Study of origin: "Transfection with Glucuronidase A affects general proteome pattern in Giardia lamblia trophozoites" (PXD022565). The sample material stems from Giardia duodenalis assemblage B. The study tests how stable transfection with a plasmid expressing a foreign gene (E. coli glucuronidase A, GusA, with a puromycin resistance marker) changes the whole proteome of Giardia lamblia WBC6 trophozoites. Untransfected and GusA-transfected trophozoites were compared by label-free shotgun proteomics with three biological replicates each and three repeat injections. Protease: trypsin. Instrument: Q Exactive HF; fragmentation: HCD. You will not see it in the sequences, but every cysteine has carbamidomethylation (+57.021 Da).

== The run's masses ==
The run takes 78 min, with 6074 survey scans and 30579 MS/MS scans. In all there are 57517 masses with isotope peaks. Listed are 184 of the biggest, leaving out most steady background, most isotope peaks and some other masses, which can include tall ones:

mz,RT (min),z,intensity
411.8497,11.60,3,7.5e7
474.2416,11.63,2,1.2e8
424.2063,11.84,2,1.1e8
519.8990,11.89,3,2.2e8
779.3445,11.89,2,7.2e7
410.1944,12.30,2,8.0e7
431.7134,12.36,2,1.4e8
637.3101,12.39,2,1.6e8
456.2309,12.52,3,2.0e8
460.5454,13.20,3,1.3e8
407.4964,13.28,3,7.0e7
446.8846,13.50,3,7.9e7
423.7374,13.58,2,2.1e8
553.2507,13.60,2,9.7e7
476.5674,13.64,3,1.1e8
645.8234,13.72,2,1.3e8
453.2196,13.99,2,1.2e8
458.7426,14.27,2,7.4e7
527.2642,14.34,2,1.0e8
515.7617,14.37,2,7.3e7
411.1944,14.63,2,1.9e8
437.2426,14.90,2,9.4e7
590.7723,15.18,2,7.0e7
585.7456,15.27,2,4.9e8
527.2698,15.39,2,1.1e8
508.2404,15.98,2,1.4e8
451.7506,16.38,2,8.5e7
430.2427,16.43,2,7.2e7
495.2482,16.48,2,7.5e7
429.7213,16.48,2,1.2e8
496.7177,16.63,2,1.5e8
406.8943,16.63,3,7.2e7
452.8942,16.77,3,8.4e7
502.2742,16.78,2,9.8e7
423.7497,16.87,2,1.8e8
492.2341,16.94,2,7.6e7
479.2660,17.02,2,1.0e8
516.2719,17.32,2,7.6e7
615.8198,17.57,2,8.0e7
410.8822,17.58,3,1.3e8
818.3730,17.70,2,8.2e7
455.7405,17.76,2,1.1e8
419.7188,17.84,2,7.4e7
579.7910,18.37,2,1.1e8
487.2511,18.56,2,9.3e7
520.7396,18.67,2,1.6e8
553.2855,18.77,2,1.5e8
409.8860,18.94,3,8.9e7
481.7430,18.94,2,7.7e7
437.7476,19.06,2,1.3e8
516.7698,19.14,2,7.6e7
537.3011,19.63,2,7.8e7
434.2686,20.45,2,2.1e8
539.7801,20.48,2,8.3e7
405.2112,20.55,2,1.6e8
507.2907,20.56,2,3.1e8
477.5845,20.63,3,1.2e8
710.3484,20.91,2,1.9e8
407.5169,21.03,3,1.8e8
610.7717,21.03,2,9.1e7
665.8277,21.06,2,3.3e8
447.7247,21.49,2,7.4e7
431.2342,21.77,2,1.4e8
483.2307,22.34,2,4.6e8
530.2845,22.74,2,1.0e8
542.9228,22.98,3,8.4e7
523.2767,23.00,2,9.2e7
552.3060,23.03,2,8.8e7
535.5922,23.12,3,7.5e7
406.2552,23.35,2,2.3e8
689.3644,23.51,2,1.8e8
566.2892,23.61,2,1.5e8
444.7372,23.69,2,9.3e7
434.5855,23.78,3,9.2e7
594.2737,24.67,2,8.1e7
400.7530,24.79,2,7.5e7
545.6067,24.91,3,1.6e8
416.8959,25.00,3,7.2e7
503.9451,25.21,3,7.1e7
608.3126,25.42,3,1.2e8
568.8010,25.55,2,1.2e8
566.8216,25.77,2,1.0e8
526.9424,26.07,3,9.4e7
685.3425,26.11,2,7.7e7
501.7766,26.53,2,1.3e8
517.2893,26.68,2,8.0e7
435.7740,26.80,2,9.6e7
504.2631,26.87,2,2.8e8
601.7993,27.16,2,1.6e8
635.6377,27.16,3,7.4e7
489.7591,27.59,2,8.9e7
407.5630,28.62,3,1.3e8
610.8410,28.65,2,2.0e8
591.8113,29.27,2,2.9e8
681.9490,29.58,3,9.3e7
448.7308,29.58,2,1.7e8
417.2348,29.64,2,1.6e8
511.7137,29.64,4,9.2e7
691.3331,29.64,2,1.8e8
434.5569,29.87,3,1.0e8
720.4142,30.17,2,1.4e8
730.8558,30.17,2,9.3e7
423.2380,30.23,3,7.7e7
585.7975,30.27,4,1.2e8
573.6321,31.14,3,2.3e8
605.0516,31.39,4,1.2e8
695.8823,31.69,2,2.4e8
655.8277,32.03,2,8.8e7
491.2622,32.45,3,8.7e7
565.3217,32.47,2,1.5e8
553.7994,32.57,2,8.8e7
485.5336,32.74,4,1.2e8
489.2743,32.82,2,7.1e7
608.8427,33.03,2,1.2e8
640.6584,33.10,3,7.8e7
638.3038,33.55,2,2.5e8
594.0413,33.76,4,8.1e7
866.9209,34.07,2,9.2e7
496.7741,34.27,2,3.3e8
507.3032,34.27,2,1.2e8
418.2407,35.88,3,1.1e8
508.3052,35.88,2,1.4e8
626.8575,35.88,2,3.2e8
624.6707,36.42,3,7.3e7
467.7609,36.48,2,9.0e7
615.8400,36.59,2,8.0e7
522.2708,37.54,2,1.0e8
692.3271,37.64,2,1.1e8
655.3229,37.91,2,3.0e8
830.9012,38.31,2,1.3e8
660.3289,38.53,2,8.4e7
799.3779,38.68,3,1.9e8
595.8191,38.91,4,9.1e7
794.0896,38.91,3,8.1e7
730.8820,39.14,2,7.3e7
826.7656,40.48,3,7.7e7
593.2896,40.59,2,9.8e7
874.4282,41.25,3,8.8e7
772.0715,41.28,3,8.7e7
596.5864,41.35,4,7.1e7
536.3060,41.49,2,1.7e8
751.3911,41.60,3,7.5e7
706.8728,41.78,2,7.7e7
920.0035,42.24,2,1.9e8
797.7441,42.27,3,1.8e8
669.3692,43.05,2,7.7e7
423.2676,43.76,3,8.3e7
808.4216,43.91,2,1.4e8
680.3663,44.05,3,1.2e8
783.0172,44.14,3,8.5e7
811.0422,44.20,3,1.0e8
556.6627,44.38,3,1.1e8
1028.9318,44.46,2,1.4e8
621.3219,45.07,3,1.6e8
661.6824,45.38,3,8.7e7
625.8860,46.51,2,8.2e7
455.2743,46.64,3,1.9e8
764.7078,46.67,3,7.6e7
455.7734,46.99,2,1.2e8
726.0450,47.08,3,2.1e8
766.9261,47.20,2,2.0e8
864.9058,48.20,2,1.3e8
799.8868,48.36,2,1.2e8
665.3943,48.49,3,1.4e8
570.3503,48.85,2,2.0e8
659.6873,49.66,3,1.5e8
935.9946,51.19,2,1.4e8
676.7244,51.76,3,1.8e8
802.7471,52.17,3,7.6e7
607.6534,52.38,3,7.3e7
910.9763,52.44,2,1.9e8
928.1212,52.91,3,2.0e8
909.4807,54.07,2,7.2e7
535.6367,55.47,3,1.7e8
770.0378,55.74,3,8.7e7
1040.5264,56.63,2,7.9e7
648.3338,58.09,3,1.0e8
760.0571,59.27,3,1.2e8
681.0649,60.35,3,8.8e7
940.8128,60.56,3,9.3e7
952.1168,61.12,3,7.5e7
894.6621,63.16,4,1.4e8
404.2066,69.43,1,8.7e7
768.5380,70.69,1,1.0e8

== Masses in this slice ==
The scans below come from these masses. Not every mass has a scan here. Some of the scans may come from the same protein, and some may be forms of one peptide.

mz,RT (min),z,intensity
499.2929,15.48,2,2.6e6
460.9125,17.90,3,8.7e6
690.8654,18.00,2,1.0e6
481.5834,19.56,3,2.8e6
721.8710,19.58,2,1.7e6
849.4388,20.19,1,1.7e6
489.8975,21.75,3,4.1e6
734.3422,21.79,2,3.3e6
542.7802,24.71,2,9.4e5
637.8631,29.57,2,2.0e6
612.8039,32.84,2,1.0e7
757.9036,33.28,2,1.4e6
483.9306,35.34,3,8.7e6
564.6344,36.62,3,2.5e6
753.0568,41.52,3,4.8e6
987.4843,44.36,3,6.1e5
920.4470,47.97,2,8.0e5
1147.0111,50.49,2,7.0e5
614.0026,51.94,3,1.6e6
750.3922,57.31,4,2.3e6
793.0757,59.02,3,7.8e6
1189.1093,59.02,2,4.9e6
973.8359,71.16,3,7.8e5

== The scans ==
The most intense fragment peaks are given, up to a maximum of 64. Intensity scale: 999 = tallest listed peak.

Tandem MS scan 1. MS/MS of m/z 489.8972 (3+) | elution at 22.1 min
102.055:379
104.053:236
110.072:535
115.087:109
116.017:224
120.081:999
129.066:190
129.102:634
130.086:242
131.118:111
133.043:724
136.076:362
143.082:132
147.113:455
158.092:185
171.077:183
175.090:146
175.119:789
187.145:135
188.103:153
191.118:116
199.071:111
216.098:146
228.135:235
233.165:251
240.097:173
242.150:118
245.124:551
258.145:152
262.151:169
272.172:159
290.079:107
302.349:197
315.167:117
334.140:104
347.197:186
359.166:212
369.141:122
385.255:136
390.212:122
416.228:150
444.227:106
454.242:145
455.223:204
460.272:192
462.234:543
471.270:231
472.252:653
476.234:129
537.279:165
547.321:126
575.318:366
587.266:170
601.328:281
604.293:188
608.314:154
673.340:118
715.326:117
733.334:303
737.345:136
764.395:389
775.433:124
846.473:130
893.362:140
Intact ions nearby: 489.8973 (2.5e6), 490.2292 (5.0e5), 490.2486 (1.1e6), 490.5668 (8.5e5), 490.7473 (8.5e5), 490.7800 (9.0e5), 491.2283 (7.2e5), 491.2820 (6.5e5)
Hits:
1) KAFDICEQEAEK (confident, 99%)
Fragment matches: 147.113 [y1] | 476.234 [y4] | 604.293 [y5] | 733.334 [y6] | 893.362 [y7] | 462.234 [b4] | 575.318 [b5] | 129.102 [y1-H2O] | 130.086 [y1-NH3] | 258.145 [y2-H2O] | 587.266 [y5-NH3] | 715.326 [y6-H2O] | 444.227 [b4-H2O] | 547.321 [a5] | 334.140 [AFD internal] | 102.055 [E immonium] | 120.081 [F immonium] | 133.043 [C(cam) immonium]

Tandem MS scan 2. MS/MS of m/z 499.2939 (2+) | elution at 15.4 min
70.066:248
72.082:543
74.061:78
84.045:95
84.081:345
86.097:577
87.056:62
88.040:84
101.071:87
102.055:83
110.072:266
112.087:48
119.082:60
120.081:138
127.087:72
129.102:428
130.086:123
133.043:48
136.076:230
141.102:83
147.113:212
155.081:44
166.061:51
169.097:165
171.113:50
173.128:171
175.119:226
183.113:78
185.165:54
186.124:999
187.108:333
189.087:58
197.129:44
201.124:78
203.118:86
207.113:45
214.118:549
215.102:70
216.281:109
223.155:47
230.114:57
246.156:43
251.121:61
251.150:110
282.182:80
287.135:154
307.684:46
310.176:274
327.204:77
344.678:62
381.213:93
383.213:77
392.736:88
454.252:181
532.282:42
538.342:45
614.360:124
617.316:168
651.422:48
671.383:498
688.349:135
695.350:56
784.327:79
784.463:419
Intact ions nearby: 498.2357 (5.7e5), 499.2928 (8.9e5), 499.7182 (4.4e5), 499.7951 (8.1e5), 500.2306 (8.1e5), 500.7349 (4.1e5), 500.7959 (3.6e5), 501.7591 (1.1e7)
Hits:
1) VNIPKEAAR (leaning, 70%)
2) VINPKEAAR (doubtful, 5%)
3) another sequence or form (doubtful, 25%)
These differ by one swap of neighbours.
Fragment matches under the best match: 175.119 [y1] | 246.156 [y2] | 671.383 [y6] | 784.463 [y7] | 392.736 [y7²⁺] | 214.118 [b2] | 327.204 [b3] | 310.176 [b3-NH3] | 186.124 [a2] | 70.066 [P immonium] | 72.082 [V immonium] | 84.045 [E-H2O immonium] | 84.081 [K-NH3 immonium] | 86.097 [L/I immonium] | 87.056 [N immonium] | 102.055 [E immonium] | 112.087 [R-NH3 immonium]

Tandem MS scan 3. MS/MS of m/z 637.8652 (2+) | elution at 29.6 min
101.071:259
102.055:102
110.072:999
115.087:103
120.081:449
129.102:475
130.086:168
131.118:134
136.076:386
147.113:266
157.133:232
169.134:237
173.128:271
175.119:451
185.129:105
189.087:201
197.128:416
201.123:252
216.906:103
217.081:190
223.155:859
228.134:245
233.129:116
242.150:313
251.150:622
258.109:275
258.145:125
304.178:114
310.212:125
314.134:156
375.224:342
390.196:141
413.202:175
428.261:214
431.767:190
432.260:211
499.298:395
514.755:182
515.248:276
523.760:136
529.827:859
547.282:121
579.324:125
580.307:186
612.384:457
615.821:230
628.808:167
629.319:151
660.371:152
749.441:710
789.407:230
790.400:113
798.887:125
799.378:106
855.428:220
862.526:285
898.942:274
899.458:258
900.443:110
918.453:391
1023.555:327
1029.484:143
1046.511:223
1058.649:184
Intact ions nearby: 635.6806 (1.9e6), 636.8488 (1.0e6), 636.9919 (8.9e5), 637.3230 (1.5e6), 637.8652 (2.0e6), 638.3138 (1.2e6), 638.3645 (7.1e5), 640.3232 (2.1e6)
Hits:
1) KAKNGLGAGTTTR (tentative, 40%)
2) another sequence or form (tentative, 60%)
Fragment matches: 175.119 [y1] | 499.298 [b5] | 612.384 [b6]

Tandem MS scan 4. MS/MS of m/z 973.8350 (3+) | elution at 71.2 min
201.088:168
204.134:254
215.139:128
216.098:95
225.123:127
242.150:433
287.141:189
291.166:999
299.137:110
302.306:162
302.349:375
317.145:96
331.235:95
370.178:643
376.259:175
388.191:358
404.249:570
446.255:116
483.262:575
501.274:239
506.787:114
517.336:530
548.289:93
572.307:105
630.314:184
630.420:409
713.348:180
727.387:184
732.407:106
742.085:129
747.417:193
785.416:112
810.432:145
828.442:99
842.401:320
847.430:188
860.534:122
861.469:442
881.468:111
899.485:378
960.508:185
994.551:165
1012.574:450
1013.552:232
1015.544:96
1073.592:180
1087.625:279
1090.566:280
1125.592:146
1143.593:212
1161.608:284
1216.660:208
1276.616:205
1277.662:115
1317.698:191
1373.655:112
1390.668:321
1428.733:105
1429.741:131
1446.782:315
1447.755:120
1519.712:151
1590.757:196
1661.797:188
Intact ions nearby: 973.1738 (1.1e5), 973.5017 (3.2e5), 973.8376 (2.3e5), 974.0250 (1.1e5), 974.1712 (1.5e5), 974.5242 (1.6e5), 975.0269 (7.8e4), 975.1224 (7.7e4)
Hits:
1) LQTDLGVTALMIAAENDADDMVILLSGK isolated at M+2 (confident, 99%)
Fragment matches: 204.134 [y2] | 291.166 [y3] | 404.249 [y4] | 517.336 [y5] | 630.420 [y6] | 860.534 [y8] | 1090.566 [y10] | 1161.608 [y11] | 1390.668 [y13] | 1519.712 [y14] | 1590.757 [y15] | 1661.797 [y16] | 242.150 [b2] | 727.387 [b7] | 828.442 [b8] | 899.485 [b9] | 1012.574 [b10] | 1143.593 [b11] | 572.307 [y11-H2O²⁺] | 630.314 [y12-NH3²⁺] | 1373.655 [y13-NH3] | 225.123 [b2-NH3] | 810.432 [b8-H2O] | 881.468 [b9-H2O] | 994.551 [b10-H2O] | 1125.592 [b11-H2O] | 201.088 [AE internal]

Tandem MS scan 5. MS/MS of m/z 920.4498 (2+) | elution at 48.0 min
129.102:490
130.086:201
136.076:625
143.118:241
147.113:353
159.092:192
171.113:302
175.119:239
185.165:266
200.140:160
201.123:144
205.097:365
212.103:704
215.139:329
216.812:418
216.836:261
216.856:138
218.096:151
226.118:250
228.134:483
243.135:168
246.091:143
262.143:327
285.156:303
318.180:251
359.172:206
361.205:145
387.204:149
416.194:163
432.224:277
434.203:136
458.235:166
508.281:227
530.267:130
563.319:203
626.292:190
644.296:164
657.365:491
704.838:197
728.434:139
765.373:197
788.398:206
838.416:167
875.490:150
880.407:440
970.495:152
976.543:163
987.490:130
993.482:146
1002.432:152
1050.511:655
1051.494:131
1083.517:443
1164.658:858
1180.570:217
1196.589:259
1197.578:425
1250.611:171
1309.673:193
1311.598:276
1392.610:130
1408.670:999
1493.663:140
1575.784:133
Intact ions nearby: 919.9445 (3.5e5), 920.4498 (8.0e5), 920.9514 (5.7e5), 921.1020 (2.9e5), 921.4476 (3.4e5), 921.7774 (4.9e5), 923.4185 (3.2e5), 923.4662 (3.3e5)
Hits:
1) FGINPNFGIDQEFVDK (confident, 99%)
Fragment matches: 147.113 [y1] | 262.143 [y2] | 361.205 [y3] | 508.281 [y4] | 765.373 [y6] | 880.407 [y7] | 993.482 [y8] | 1050.511 [y9] | 1197.578 [y10] | 1311.598 [y11] | 1408.670 [y12] | 704.838 [y12²⁺] | 205.097 [b2] | 318.180 [b3] | 432.224 [b4] | 129.102 [y1-H2O] | 130.086 [y1-NH3] | 1180.570 [y10-NH3] | 838.416 [y15-NH3²⁺] | 626.292 [b6-NH3] | 285.156 [GIN internal] | 359.172 [PNF internal] | 416.194 [PNFG internal]

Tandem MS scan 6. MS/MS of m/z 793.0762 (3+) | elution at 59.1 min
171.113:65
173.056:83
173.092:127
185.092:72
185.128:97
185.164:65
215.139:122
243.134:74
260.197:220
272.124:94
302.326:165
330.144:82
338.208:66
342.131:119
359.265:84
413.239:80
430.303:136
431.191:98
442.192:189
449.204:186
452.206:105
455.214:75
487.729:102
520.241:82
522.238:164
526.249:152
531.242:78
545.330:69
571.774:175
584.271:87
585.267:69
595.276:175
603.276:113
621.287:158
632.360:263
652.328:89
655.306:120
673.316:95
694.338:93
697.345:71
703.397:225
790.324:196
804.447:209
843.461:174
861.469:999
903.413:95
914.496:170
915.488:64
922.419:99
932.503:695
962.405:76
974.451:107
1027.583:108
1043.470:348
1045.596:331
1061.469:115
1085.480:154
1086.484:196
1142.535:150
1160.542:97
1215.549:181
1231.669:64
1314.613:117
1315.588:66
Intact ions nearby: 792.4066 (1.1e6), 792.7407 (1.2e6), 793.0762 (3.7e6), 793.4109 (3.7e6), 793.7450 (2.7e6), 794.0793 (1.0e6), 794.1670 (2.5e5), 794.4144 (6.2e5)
Hits:
1) TAPSYTPEDLASVIAGTASDAVIK (confident, 99%)
Fragment matches: 260.197 [y2] | 359.265 [y3] | 430.303 [y4] | 545.330 [y5] | 632.360 [y6] | 703.397 [y7] | 804.447 [y8] | 861.469 [y9] | 932.503 [y10] | 1045.596 [y11] | 173.092 [b2] | 520.241 [b5] | 621.287 [b6] | 962.405 [b9] | 843.461 [y9-H2O] | 914.496 [y10-H2O] | 1027.583 [y11-H2O] | 603.276 [b6-H2O] | 1215.549 [b12-H2O] | 1314.613 [b13-H2O] | 171.113 [AV internal] | 185.092 [PS internal] | 185.128 [LA internal] | 342.131 [PED internal] | 449.204 [PSYT internal] | 455.214 [PEDL internal] | 526.249 [PEDLA internal]

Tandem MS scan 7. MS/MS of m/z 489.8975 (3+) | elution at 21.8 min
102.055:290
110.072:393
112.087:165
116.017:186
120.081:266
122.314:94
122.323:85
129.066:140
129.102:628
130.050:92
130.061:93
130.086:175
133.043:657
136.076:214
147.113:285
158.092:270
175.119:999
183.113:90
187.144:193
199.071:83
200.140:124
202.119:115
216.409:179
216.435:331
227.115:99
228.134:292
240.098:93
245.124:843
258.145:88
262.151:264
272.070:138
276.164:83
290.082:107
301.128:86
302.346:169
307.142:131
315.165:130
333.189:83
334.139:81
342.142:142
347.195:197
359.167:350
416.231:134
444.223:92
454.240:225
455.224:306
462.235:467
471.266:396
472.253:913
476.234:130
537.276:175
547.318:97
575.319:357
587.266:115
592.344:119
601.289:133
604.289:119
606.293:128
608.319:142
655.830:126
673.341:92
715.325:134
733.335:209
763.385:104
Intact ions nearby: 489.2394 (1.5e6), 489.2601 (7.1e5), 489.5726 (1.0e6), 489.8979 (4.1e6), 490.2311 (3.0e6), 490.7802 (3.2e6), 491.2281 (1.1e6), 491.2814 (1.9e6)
The same precursor as scan 1 and at about the same time. Recurring here: that scan's b4, b5, y1, y4, y5 and y6.
Hits:
1) KAFDICEQEAEK (confident, 99%)
Fragment matches: 147.113 [y1] | 347.195 [y3] | 476.234 [y4] | 604.289 [y5] | 733.335 [y6] | 200.140 [b2] | 462.235 [b4] | 575.319 [b5] | 129.102 [y1-H2O] | 130.086 [y1-NH3] | 258.145 [y2-H2O] | 587.266 [y5-NH3] | 715.325 [y6-H2O] | 183.113 [b2-NH3] | 444.223 [b4-H2O] | 334.139 [AFD internal] | 102.055 [E immonium] | 120.081 [F immonium] | 133.043 [C(cam) immonium]

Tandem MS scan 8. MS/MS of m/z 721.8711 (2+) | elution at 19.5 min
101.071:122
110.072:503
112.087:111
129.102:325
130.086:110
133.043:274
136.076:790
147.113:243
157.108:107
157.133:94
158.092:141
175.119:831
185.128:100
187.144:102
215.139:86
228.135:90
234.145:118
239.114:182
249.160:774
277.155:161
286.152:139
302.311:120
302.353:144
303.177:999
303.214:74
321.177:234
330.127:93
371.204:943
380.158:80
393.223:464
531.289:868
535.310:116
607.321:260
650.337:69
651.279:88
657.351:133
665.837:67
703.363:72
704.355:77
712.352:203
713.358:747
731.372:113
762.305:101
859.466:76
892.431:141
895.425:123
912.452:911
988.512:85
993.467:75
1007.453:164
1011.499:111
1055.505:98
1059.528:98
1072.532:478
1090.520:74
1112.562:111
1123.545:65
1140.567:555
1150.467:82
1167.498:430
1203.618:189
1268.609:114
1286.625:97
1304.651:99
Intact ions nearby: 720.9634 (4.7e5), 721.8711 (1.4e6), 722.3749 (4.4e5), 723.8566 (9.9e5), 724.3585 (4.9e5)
Hits:
1) RVDQLNADVEQR (fairly confident, 90%)
Fragment matches: 175.119 [y1] | 303.177 [y2] | 531.289 [y4] | 1072.532 [y9] | 1286.625 [y11] | 371.204 [b3] | 912.452 [b8] | 1140.567 [b10] | 1268.609 [b11] | 157.108 [y1-H2O] | 158.092 [y1-NH3] | 286.152 [y2-NH3] | 1055.505 [y9-NH3] | 895.425 [b8-NH3] | 1123.545 [b10-NH3] | 1112.562 [a10] | 713.358 [prec-NH3²⁺] | 228.135 [LN internal] | 101.071 [Q immonium] | 112.087 [R-NH3 immonium]
Likely interfering peptide: YICDNQDTISSK (2+), giving 147.113 [y1] | 234.145 [y2] | 277.155 [b2] | 321.177 [y3] | 535.310 [y5] | 650.337 [y6] | 892.431 [y8] | 1167.498 [y10]

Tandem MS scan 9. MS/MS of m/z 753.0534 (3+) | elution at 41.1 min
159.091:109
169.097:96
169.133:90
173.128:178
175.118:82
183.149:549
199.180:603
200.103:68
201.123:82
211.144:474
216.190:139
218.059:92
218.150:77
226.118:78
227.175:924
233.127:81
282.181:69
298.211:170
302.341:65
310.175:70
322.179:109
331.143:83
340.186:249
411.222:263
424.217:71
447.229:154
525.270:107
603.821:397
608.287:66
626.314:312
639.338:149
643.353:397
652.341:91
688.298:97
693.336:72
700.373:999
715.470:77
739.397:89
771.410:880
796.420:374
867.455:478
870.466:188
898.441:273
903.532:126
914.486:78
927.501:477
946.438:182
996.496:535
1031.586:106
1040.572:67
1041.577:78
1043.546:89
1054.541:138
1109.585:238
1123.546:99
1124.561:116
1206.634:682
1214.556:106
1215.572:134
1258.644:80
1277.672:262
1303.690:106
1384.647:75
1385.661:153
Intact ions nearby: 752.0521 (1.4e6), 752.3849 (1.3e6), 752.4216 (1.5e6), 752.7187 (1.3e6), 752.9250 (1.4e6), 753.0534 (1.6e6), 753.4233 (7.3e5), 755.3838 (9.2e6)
Hits:
1) WDRETPIVGCLGVAGPVTNGR isolated at M+3 (confident, 99%)
Fragment matches: 175.118 [y1] | 447.229 [y4] | 643.353 [y6] | 322.179 [y6²⁺] | 700.373 [y7] | 771.410 [y8] | 870.466 [y9] | 927.501 [y10] | 1040.572 [y11] | 688.298 [b5] | 898.441 [b7] | 1054.541 [b9] | 1214.556 [b10] | 1384.647 [b12] | 626.314 [y6-NH3] | 226.118 [AGP internal] | 331.143 [GCL internal] | 159.091 [W immonium] | 1041.577 [y11 iso1] | 1385.661 [b12 iso1]

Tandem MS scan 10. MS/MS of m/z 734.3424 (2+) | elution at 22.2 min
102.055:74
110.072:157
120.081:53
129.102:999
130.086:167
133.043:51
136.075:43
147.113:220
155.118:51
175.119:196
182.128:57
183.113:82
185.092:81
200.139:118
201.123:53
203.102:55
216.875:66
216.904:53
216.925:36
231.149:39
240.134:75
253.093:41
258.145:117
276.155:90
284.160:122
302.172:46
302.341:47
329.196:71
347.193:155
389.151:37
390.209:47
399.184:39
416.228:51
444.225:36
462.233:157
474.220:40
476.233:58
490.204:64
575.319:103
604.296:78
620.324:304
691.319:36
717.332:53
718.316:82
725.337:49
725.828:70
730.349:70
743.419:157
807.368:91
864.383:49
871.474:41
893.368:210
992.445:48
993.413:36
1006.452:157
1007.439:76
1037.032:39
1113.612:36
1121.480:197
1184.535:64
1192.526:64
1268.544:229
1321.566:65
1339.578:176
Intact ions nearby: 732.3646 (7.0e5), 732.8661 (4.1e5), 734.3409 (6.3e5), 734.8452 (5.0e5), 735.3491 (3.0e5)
Same neutral mass as scan 7, in a different charge state and at about the same time. Shared peaks include that scan's b2, b4, b5, y1, y3, y4 and y5.
Hits:
1) KAFDICEQEAEK (confident, 99%)
Fragment matches: 147.113 [y1] | 276.155 [y2] | 347.193 [y3] | 476.233 [y4] | 604.296 [y5] | 893.368 [y7] | 1006.452 [y8] | 1268.544 [y10] | 1339.578 [y11] | 200.139 [b2] | 462.233 [b4] | 575.319 [b5] | 864.383 [b7] | 992.445 [b8] | 1121.480 [b9] | 1192.526 [b10] | 1321.566 [b11] | 129.102 [y1-H2O] | 130.086 [y1-NH3] | 258.145 [y2-H2O] | 182.128 [b2-H2O] | 183.113 [b2-NH3] | 329.196 [b3-H2O] | 444.225 [b4-H2O] | 717.332 [b6-H2O] | 718.316 [b6-NH3] | 725.337 [prec-H2O²⁺] | 725.828 [prec-NH3²⁺] | 389.151 [DIC internal] | 102.055 [E immonium] | 120.081 [F immonium] | 133.043 [C(cam) immonium]

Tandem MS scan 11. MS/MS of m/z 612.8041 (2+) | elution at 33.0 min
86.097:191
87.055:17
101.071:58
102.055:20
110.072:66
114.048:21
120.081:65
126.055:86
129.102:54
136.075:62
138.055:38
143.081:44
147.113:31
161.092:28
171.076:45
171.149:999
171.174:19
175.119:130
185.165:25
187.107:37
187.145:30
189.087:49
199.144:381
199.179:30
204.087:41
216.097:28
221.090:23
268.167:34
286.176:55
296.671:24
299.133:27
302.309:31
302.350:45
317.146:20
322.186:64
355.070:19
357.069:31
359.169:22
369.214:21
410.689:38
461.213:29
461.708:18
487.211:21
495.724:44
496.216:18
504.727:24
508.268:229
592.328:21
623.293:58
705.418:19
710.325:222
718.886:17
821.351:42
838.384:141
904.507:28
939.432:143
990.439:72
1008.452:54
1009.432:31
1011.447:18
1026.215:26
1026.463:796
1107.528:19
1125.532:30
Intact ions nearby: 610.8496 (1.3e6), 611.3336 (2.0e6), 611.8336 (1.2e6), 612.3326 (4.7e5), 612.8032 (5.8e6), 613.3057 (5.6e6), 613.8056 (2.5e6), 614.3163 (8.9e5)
Hits:
1) VVSTQSDWFR (confident, 99%)
Fragment matches: 175.119 [y1] | 322.186 [y2] | 508.268 [y3] | 623.293 [y4] | 710.325 [y5] | 838.384 [y6] | 939.432 [y7] | 1026.463 [y8] | 1125.532 [y9] | 199.144 [b2] | 286.176 [b3] | 821.351 [y6-NH3] | 410.689 [y6-H2O²⁺] | 461.213 [y7-H2O²⁺] | 461.708 [y7-NH3²⁺] | 1008.452 [y8-H2O] | 1009.432 [y8-NH3] | 504.727 [y8-H2O²⁺] | 1107.528 [y9-H2O] | 268.167 [b3-H2O] | 369.214 [b4-H2O] | 171.149 [a2] | 161.092 [ST-CO internal] | 171.076 [ST-H2O internal] | 187.107 [VS internal] | 189.087 [ST internal] | 216.097 [QS internal] | 299.133 [STQ-H2O internal] | 317.146 [STQ internal] | 101.071 [Q immonium] | 120.081 [F immonium]

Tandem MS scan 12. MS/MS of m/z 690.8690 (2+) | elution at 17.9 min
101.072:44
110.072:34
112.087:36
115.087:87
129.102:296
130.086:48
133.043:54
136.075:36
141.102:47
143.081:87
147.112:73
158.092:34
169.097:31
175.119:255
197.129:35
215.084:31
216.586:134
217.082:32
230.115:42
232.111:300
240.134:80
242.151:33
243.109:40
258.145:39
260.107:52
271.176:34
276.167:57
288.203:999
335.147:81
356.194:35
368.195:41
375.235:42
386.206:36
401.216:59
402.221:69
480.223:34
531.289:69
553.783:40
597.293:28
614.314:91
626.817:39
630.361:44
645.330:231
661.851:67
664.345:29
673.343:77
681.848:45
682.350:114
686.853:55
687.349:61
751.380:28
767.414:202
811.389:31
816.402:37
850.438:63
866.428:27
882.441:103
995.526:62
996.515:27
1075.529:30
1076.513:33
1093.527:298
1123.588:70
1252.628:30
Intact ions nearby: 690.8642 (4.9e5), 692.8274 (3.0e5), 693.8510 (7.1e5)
Hits:
1) KEQLDHVQDIR (fairly confident, 90%)
Fragment matches: 175.119 [y1] | 288.203 [y2] | 531.289 [y4] | 630.361 [y5] | 767.414 [y6] | 882.441 [y7] | 995.526 [y8] | 1123.588 [y9] | 1252.628 [y10] | 626.817 [y10²⁺] | 258.145 [b2] | 386.206 [b3] | 614.314 [b5] | 751.380 [b6] | 850.438 [b7] | 1093.527 [b9] | 158.092 [y1-NH3] | 271.176 [y2-NH3] | 553.783 [y9-NH3²⁺] | 240.134 [b2-H2O] | 368.195 [b3-H2O] | 597.293 [b5-NH3] | 682.350 [prec-NH3²⁺] | 242.151 [QL internal] | 480.223 [DHVQ internal] | 101.072 [Q immonium] | 110.072 [H immonium] | 112.087 [R-NH3 immonium]

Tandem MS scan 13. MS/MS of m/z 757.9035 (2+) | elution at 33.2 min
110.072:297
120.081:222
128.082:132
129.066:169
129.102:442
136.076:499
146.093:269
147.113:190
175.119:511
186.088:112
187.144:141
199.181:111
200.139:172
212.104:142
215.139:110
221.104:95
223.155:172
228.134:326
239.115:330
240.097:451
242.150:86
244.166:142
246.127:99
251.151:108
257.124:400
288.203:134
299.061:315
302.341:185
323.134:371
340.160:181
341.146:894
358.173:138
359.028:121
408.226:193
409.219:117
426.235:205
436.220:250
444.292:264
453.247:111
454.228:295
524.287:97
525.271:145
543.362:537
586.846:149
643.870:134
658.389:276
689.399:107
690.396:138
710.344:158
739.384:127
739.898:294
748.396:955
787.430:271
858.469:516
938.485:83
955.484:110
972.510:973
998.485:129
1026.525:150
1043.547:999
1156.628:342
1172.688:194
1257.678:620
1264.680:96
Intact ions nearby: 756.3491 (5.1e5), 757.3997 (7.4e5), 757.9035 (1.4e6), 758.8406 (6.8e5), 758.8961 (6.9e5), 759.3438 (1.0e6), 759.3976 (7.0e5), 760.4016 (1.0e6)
Hits: unassigned

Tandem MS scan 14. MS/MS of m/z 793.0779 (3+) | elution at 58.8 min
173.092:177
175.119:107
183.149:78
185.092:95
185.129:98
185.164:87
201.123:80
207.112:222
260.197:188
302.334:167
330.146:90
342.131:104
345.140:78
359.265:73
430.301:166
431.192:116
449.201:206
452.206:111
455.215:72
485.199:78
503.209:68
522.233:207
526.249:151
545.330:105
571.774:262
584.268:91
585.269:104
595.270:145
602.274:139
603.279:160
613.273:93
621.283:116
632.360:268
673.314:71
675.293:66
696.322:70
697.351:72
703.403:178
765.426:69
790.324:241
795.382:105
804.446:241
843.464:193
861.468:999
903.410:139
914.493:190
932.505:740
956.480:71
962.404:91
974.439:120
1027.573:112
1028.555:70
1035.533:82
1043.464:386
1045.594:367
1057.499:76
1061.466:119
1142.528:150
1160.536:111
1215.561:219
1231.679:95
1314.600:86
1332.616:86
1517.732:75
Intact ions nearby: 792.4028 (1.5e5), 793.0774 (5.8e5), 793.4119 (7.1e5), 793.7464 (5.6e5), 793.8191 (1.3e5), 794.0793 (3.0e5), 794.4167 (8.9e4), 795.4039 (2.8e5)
Same precursor as scan 6 and at about the same time. Shared peaks include scan 6's y4, y5, y6, y7, y8, y9, y10 and y11.
Hits:
1) TAPSYTPEDLASVIAGTASDAVIK (confident, 99%)
Fragment matches: 260.197 [y2] | 359.265 [y3] | 430.301 [y4] | 545.330 [y5] | 632.360 [y6] | 703.403 [y7] | 804.446 [y8] | 861.468 [y9] | 932.505 [y10] | 1045.594 [y11] | 1231.679 [y13] | 173.092 [b2] | 621.283 [b6] | 962.404 [b9] | 1332.616 [b13] | 843.464 [y9-H2O] | 914.493 [y10-H2O] | 1027.573 [y11-H2O] | 1028.555 [y11-NH3] | 603.279 [b6-H2O] | 1057.499 [b10-H2O] | 1215.561 [b12-H2O] | 1314.600 [b13-H2O] | 185.092 [PS internal] | 185.129 [LA internal] | 342.131 [PED internal] | 345.140 [ASDA internal] | 449.201 [PSYT internal] | 455.215 [PEDL internal] | 526.249 [PEDLA internal]

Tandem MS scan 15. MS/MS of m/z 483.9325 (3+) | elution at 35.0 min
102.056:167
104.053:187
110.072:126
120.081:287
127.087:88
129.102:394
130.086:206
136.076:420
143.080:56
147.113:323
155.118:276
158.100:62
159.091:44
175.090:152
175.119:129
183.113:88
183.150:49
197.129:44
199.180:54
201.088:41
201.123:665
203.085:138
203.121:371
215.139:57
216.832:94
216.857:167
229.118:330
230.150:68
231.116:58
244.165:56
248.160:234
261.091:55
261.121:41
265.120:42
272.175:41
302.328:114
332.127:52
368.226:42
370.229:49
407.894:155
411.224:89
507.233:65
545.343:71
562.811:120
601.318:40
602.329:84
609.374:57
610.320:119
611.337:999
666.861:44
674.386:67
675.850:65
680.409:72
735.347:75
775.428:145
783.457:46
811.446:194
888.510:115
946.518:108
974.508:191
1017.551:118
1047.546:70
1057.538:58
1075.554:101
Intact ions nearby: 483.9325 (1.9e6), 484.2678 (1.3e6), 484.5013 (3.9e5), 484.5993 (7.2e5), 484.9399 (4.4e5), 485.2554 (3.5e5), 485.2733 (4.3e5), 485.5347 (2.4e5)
Hits:
1) VEPLRLEAMYTK (confident, 99%)
Fragment matches: 147.113 [y1] | 248.160 [y2] | 411.224 [y3] | 562.811 [y9²⁺] | 611.337 [y10²⁺] | 407.894 [y10³⁺] | 229.118 [b2] | 129.102 [y1-H2O] | 130.086 [y1-NH3] | 230.150 [y2-H2O] | 602.329 [y10-H2O²⁺] | 201.123 [a2] | 175.090 [AM-CO internal] | 201.088 [EA internal] | 203.085 [AM internal] | 265.120 [YT internal] | 332.127 [EAM internal] | 609.374 [PLRLE internal] | 680.409 [PLRLEA internal] | 102.056 [E immonium] | 104.053 [M immonium] | 136.076 [Y immonium]

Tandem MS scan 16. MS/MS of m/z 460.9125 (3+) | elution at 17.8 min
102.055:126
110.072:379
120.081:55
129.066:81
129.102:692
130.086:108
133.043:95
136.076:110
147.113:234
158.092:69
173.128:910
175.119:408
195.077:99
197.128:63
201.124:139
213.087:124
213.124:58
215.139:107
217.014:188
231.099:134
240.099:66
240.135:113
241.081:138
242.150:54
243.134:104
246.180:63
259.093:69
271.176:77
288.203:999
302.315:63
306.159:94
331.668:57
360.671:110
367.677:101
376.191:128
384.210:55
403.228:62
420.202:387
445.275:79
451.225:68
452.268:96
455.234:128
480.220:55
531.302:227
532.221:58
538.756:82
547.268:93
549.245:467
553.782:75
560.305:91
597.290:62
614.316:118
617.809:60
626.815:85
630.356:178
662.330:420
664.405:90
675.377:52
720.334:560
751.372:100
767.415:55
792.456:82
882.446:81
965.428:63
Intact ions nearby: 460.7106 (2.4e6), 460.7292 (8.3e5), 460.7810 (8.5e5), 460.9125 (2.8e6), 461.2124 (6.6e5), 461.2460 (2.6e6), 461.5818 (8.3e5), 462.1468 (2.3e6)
The same neutral mass as scan 12, in a different charge state and at about the same time. Shared peaks include that scan's b5, b6, y1, y2, y5, y6, y7 and y10²⁺.
Hits:
1) KEQLDHVQDIR (confident, 99%)
Fragment matches: 175.119 [y1] | 288.203 [y2] | 403.228 [y3] | 630.356 [y5] | 767.415 [y6] | 384.210 [y6²⁺] | 882.446 [y7] | 626.815 [y10²⁺] | 614.316 [b5] | 751.372 [b6] | 376.191 [b6²⁺] | 547.268 [b9²⁺] | 158.092 [y1-NH3] | 271.176 [y2-NH3] | 553.782 [y9-NH3²⁺] | 617.809 [y10-H2O²⁺] | 240.135 [b2-H2O] | 597.290 [b5-NH3] | 367.677 [b6-NH3²⁺] | 538.756 [b9-NH3²⁺] | 455.234 [prec-NH3³⁺] | 480.220 [DHVQ internal] | 102.055 [E immonium] | 110.072 [H immonium]

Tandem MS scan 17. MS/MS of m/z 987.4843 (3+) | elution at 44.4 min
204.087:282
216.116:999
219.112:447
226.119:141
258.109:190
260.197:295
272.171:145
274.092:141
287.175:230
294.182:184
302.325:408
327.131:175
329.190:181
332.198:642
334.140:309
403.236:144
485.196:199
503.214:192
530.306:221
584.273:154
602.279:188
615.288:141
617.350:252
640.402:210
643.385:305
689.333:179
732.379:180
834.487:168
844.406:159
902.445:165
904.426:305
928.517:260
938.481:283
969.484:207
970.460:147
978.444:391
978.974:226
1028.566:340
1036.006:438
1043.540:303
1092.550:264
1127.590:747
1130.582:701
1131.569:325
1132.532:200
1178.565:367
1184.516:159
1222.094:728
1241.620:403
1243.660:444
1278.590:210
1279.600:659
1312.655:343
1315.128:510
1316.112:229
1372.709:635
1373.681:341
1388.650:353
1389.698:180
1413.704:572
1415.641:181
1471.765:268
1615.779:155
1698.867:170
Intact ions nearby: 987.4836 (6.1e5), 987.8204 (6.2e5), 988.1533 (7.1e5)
Hits:
1) LAFADSGDIVASERPVEAEVGDDEEVLK (fairly confident, 90%)
Fragment matches: 260.197 [y2] | 617.350 [y5] | 732.379 [y6] | 904.426 [y8] | 1132.532 [y10] | 602.279 [y11²⁺] | 1036.006 [y19²⁺] | 1092.550 [y20²⁺] | 1178.565 [y22²⁺] | 1222.094 [y23²⁺] | 1279.600 [y24²⁺] | 1315.128 [y25²⁺] | 1388.650 [y26²⁺] | 332.198 [b3] | 403.236 [b4] | 1415.641 [y27-NH3²⁺] | 970.460 [b19-H2O²⁺] | 334.140 [FAD internal]
Likely interfering peptide: DAASSAVELSDEGVLNQIR (2+), giving 258.109 [b3] | 530.306 [y4] | 643.385 [y5] | 844.406 [b9] | 928.517 [y8] | 1043.540 [y9] | 1130.582 [y10] | 1243.660 [y11] | 1372.709 [y12] | 1471.765 [y13]

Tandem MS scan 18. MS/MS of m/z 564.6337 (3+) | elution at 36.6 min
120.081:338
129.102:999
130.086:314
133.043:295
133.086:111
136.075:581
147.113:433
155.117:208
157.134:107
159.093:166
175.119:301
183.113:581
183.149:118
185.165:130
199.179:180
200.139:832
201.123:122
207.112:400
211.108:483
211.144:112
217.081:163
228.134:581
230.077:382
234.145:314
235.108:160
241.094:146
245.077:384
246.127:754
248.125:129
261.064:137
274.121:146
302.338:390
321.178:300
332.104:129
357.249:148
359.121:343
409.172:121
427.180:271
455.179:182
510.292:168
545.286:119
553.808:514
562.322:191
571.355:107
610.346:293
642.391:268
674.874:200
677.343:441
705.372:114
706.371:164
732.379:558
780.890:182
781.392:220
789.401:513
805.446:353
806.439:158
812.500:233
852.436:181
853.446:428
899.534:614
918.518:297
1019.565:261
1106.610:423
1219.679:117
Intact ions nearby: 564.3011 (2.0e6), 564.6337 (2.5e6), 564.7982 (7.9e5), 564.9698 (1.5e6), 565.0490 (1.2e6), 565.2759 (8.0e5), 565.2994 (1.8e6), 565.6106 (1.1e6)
Hits:
1) LNDELSTLKDQLSSK isolated at M+1 (confident, 99%)
Fragment matches: 147.113 [y1] | 234.145 [y2] | 321.178 [y3] | 562.322 [y5] | 677.343 [y6] | 805.446 [y7] | 918.518 [y8] | 1019.565 [y9] | 510.292 [y9²⁺] | 1106.610 [y10] | 553.808 [y10²⁺] | 1219.679 [y11] | 610.346 [y11²⁺] | 674.874 [y12²⁺] | 732.379 [y13²⁺] | 789.401 [y14²⁺] | 228.134 [b2] | 129.102 [y1-H2O] | 130.086 [y1-NH3] | 545.286 [y5-NH3] | 780.890 [y14-NH3²⁺] | 211.108 [b2-NH3] | 455.179 [b4-NH3] | 200.139 [a2] | 183.113 [LS-H2O internal] | 201.123 [LS internal] | 217.081 [DE-CO internal] | 230.077 [ND internal] | 245.077 [DE internal] | 359.121 [NDE internal] | 781.392 [y14-NH3²⁺ iso1]

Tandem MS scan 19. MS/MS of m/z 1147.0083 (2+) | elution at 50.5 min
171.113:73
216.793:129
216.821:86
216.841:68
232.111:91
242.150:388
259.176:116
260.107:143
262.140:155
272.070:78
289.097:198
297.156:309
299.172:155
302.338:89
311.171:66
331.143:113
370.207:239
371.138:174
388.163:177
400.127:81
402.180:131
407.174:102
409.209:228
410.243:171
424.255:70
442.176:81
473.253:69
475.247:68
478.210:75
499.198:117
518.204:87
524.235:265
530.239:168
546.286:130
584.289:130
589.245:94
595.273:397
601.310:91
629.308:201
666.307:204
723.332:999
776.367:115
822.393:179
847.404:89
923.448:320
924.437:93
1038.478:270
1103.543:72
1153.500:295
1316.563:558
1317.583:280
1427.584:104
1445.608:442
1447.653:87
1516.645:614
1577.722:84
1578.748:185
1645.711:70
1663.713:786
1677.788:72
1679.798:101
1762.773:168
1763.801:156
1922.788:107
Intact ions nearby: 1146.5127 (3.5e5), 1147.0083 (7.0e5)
Hits:
1) AGIQCVFAEYDDTVGAADFDK isolated at M+1 (confident, 99%)
Fragment matches: 262.140 [y2] | 409.209 [y3] | 524.235 [y4] | 595.273 [y5] | 666.307 [y6] | 723.332 [y7] | 822.393 [y8] | 923.448 [y9] | 1038.478 [y10] | 1153.500 [y11] | 1316.563 [y12] | 1445.608 [y13] | 1516.645 [y14] | 1663.713 [y15] | 1762.773 [y16] | 242.150 [b3] | 370.207 [b4] | 530.239 [b5] | 629.308 [b6] | 776.367 [b7] | 847.404 [b8] | 1427.584 [y13-H2O] | 1645.711 [y15-H2O] | 601.310 [a6] | 171.113 [GI internal] | 232.111 [CV-CO internal] | 260.107 [CV internal] | 289.097 [QC internal] | 299.172 [GIQ internal] | 388.163 [QCV internal] | 402.180 [IQC internal] | 407.174 [CVF internal] | 478.210 [CVFA internal]

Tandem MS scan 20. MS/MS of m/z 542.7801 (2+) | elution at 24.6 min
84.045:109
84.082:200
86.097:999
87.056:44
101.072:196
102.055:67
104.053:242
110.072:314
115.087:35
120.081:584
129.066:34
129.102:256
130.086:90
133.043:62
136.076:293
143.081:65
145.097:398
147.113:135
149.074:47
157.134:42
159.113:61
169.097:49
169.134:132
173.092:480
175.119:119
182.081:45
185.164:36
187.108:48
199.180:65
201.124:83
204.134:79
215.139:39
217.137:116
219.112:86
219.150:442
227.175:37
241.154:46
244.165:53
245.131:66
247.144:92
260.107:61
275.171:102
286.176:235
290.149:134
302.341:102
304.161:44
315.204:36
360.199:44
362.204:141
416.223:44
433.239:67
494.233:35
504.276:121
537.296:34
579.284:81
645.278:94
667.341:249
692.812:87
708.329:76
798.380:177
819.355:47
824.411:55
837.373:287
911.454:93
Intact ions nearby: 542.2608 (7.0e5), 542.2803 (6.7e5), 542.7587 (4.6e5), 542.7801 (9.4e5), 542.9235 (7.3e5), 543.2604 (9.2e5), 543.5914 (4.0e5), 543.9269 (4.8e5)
Hits:
1) TALMYAASAGK isolated at M+1 (fairly confident, 90%)
Fragment matches: 147.113 [y1] | 204.134 [y2] | 275.171 [y3] | 362.204 [y4] | 433.239 [y5] | 504.276 [y6] | 667.341 [y7] | 798.380 [y8] | 173.092 [b2] | 286.176 [b3] | 129.102 [y1-H2O] | 130.086 [y1-NH3] | 187.108 [y2-NH3] | 145.097 [a2] | 101.072 [AG-CO internal] | 115.087 [AA-CO internal] | 129.066 [AG internal] | 143.081 [AA internal] | 217.137 [LM-CO internal] | 245.131 [LM internal] | 84.082 [K-NH3 immonium] | 86.097 [L/I immonium] | 104.053 [M immonium] | 136.076 [Y immonium]

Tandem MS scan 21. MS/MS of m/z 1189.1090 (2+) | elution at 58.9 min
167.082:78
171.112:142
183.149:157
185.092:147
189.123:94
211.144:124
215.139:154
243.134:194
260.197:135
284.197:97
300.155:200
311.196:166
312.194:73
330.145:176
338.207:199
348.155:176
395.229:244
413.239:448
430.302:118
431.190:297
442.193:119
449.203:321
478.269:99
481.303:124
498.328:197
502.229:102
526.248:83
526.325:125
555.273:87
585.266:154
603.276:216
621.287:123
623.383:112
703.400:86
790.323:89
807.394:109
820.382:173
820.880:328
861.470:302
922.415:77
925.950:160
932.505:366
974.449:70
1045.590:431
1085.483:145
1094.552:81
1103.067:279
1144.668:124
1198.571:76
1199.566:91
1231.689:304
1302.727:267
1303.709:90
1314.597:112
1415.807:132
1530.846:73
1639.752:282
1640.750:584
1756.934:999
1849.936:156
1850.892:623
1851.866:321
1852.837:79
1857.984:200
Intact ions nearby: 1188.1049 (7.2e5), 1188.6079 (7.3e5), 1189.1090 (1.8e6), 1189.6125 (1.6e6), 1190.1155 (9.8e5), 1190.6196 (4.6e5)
The same neutral mass as scan 6, in a different charge state and at about the same time. The peaks in common include that scan's b6, y2, y4, y7, y9, y10 and y11.
Hits:
1) TAPSYTPEDLASVIAGTASDAVIK (confident, 99%)
Fragment matches: 260.197 [y2] | 430.302 [y4] | 703.400 [y7] | 861.470 [y9] | 932.505 [y10] | 1045.590 [y11] | 1144.668 [y12] | 1231.689 [y13] | 1302.727 [y14] | 1415.807 [y15] | 1530.846 [y16] | 1756.934 [y18] | 1857.984 [y19] | 1103.067 [y22²⁺] | 621.287 [b6] | 1094.552 [y22-NH3²⁺] | 502.229 [b5-H2O] | 603.276 [b6-H2O] | 284.197 [VIA internal] | 300.155 [DLA internal] | 330.145 [PSY-H2O internal] | 348.155 [PSY internal] | 449.203 [PSYT internal] | 526.248 [PEDLA internal]

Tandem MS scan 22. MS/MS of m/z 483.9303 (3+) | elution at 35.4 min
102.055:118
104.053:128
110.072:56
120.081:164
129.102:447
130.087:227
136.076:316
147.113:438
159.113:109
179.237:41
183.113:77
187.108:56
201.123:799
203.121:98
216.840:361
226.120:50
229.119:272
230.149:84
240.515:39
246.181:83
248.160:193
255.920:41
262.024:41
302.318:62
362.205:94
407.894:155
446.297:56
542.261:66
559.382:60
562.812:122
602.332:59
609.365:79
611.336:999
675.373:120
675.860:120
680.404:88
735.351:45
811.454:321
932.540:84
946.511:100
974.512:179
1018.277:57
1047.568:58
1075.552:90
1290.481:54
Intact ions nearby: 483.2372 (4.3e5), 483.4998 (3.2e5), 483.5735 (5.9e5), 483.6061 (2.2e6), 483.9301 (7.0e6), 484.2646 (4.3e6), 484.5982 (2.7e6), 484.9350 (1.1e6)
The same precursor as scan 15 and at about the same time. The peaks in common include that scan's b2, y1, y2, y9²⁺, y10²⁺ and y10³⁺.
Hits:
1) VEPLRLEAMYTK (confident, 99%)
Fragment matches: 147.113 [y1] | 248.160 [y2] | 542.261 [y4] | 562.812 [y9²⁺] | 611.336 [y10²⁺] | 407.894 [y10³⁺] | 675.860 [y11²⁺] | 229.119 [b2] | 129.102 [y1-H2O] | 130.087 [y1-NH3] | 230.149 [y2-H2O] | 602.332 [y10-H2O²⁺] | 201.123 [a2] | 680.404 [PLRLEA internal] | 102.055 [E immonium] | 104.053 [M immonium] | 136.076 [Y immonium]

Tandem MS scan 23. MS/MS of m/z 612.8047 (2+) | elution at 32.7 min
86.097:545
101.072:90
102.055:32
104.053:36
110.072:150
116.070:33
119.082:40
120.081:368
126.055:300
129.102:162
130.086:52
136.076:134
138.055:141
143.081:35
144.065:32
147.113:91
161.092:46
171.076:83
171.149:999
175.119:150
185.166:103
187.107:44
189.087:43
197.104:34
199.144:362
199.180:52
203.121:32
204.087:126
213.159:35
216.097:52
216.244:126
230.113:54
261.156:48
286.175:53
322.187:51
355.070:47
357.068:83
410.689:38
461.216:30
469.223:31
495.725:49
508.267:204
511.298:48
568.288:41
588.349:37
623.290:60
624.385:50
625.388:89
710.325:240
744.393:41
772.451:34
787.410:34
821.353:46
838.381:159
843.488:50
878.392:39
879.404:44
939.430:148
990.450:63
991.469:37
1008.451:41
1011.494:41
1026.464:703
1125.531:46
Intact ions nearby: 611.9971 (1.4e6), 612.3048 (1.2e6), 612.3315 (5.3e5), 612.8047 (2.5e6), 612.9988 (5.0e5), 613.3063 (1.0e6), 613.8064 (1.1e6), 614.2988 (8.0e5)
Same precursor as scan 11 and at about the same time. Recurring here: scan 11's y2, y3, y4, y5, y6, y7, y8 and y9.
Hits:
1) VVSTQSDWFR (confident, 99%)
Fragment matches: 175.119 [y1] | 322.187 [y2] | 508.267 [y3] | 623.290 [y4] | 710.325 [y5] | 838.381 [y6] | 939.430 [y7] | 1026.464 [y8] | 1125.531 [y9] | 199.144 [b2] | 286.175 [b3] | 821.353 [y6-NH3] | 410.689 [y6-H2O²⁺] | 461.216 [y7-H2O²⁺] | 1008.451 [y8-H2O] | 171.149 [a2] | 161.092 [ST-CO internal] | 171.076 [ST-H2O internal] | 187.107 [VS internal] | 189.087 [ST internal] | 216.097 [QS internal] | 230.113 [TQ internal] | 101.072 [Q immonium] | 120.081 [F immonium]

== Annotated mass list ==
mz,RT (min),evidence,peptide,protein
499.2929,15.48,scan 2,VNIPKEAAR (uncertain),-
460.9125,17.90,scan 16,KEQLDHVQDIR,-
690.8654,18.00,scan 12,KEQLDHVQDIR,-
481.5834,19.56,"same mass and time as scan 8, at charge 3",RVDQLNADVEQR,-
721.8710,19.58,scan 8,RVDQLNADVEQR,-
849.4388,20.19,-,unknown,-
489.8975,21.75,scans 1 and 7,KAFDICEQEAEK,-
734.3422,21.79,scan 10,KAFDICEQEAEK,-
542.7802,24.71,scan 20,TALMYAASAGK isolated at M+1,Protein 21.1 (A0A132NQC2)
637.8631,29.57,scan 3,KAKNGLGAGTTTR (only a guess),-
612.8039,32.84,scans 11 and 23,VVSTQSDWFR,-
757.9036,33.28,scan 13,unknown,-
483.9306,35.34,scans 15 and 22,VEPLRLEAMYTK,-
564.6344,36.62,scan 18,LNDELSTLKDQLSSK isolated at M+1,-
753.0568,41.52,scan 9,WDRETPIVGCLGVAGPVTNGR isolated at M+3,-
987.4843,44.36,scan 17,LAFADSGDIVASERPVEAEVGDDEEVLK,-
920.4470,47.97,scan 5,FGINPNFGIDQEFVDK,-
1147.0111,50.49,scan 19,AGIQCVFAEYDDTVGAADFDK isolated at M+1,-
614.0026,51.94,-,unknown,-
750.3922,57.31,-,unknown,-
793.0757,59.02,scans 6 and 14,TAPSYTPEDLASVIAGTASDAVIK,-
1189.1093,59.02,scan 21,TAPSYTPEDLASVIAGTASDAVIK,-
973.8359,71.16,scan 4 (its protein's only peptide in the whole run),LQTDLGVTALMIAAENDADDMVILLSGK isolated at M+2,Protein 21.1 (A0A132NSS7) (rests on one peptide)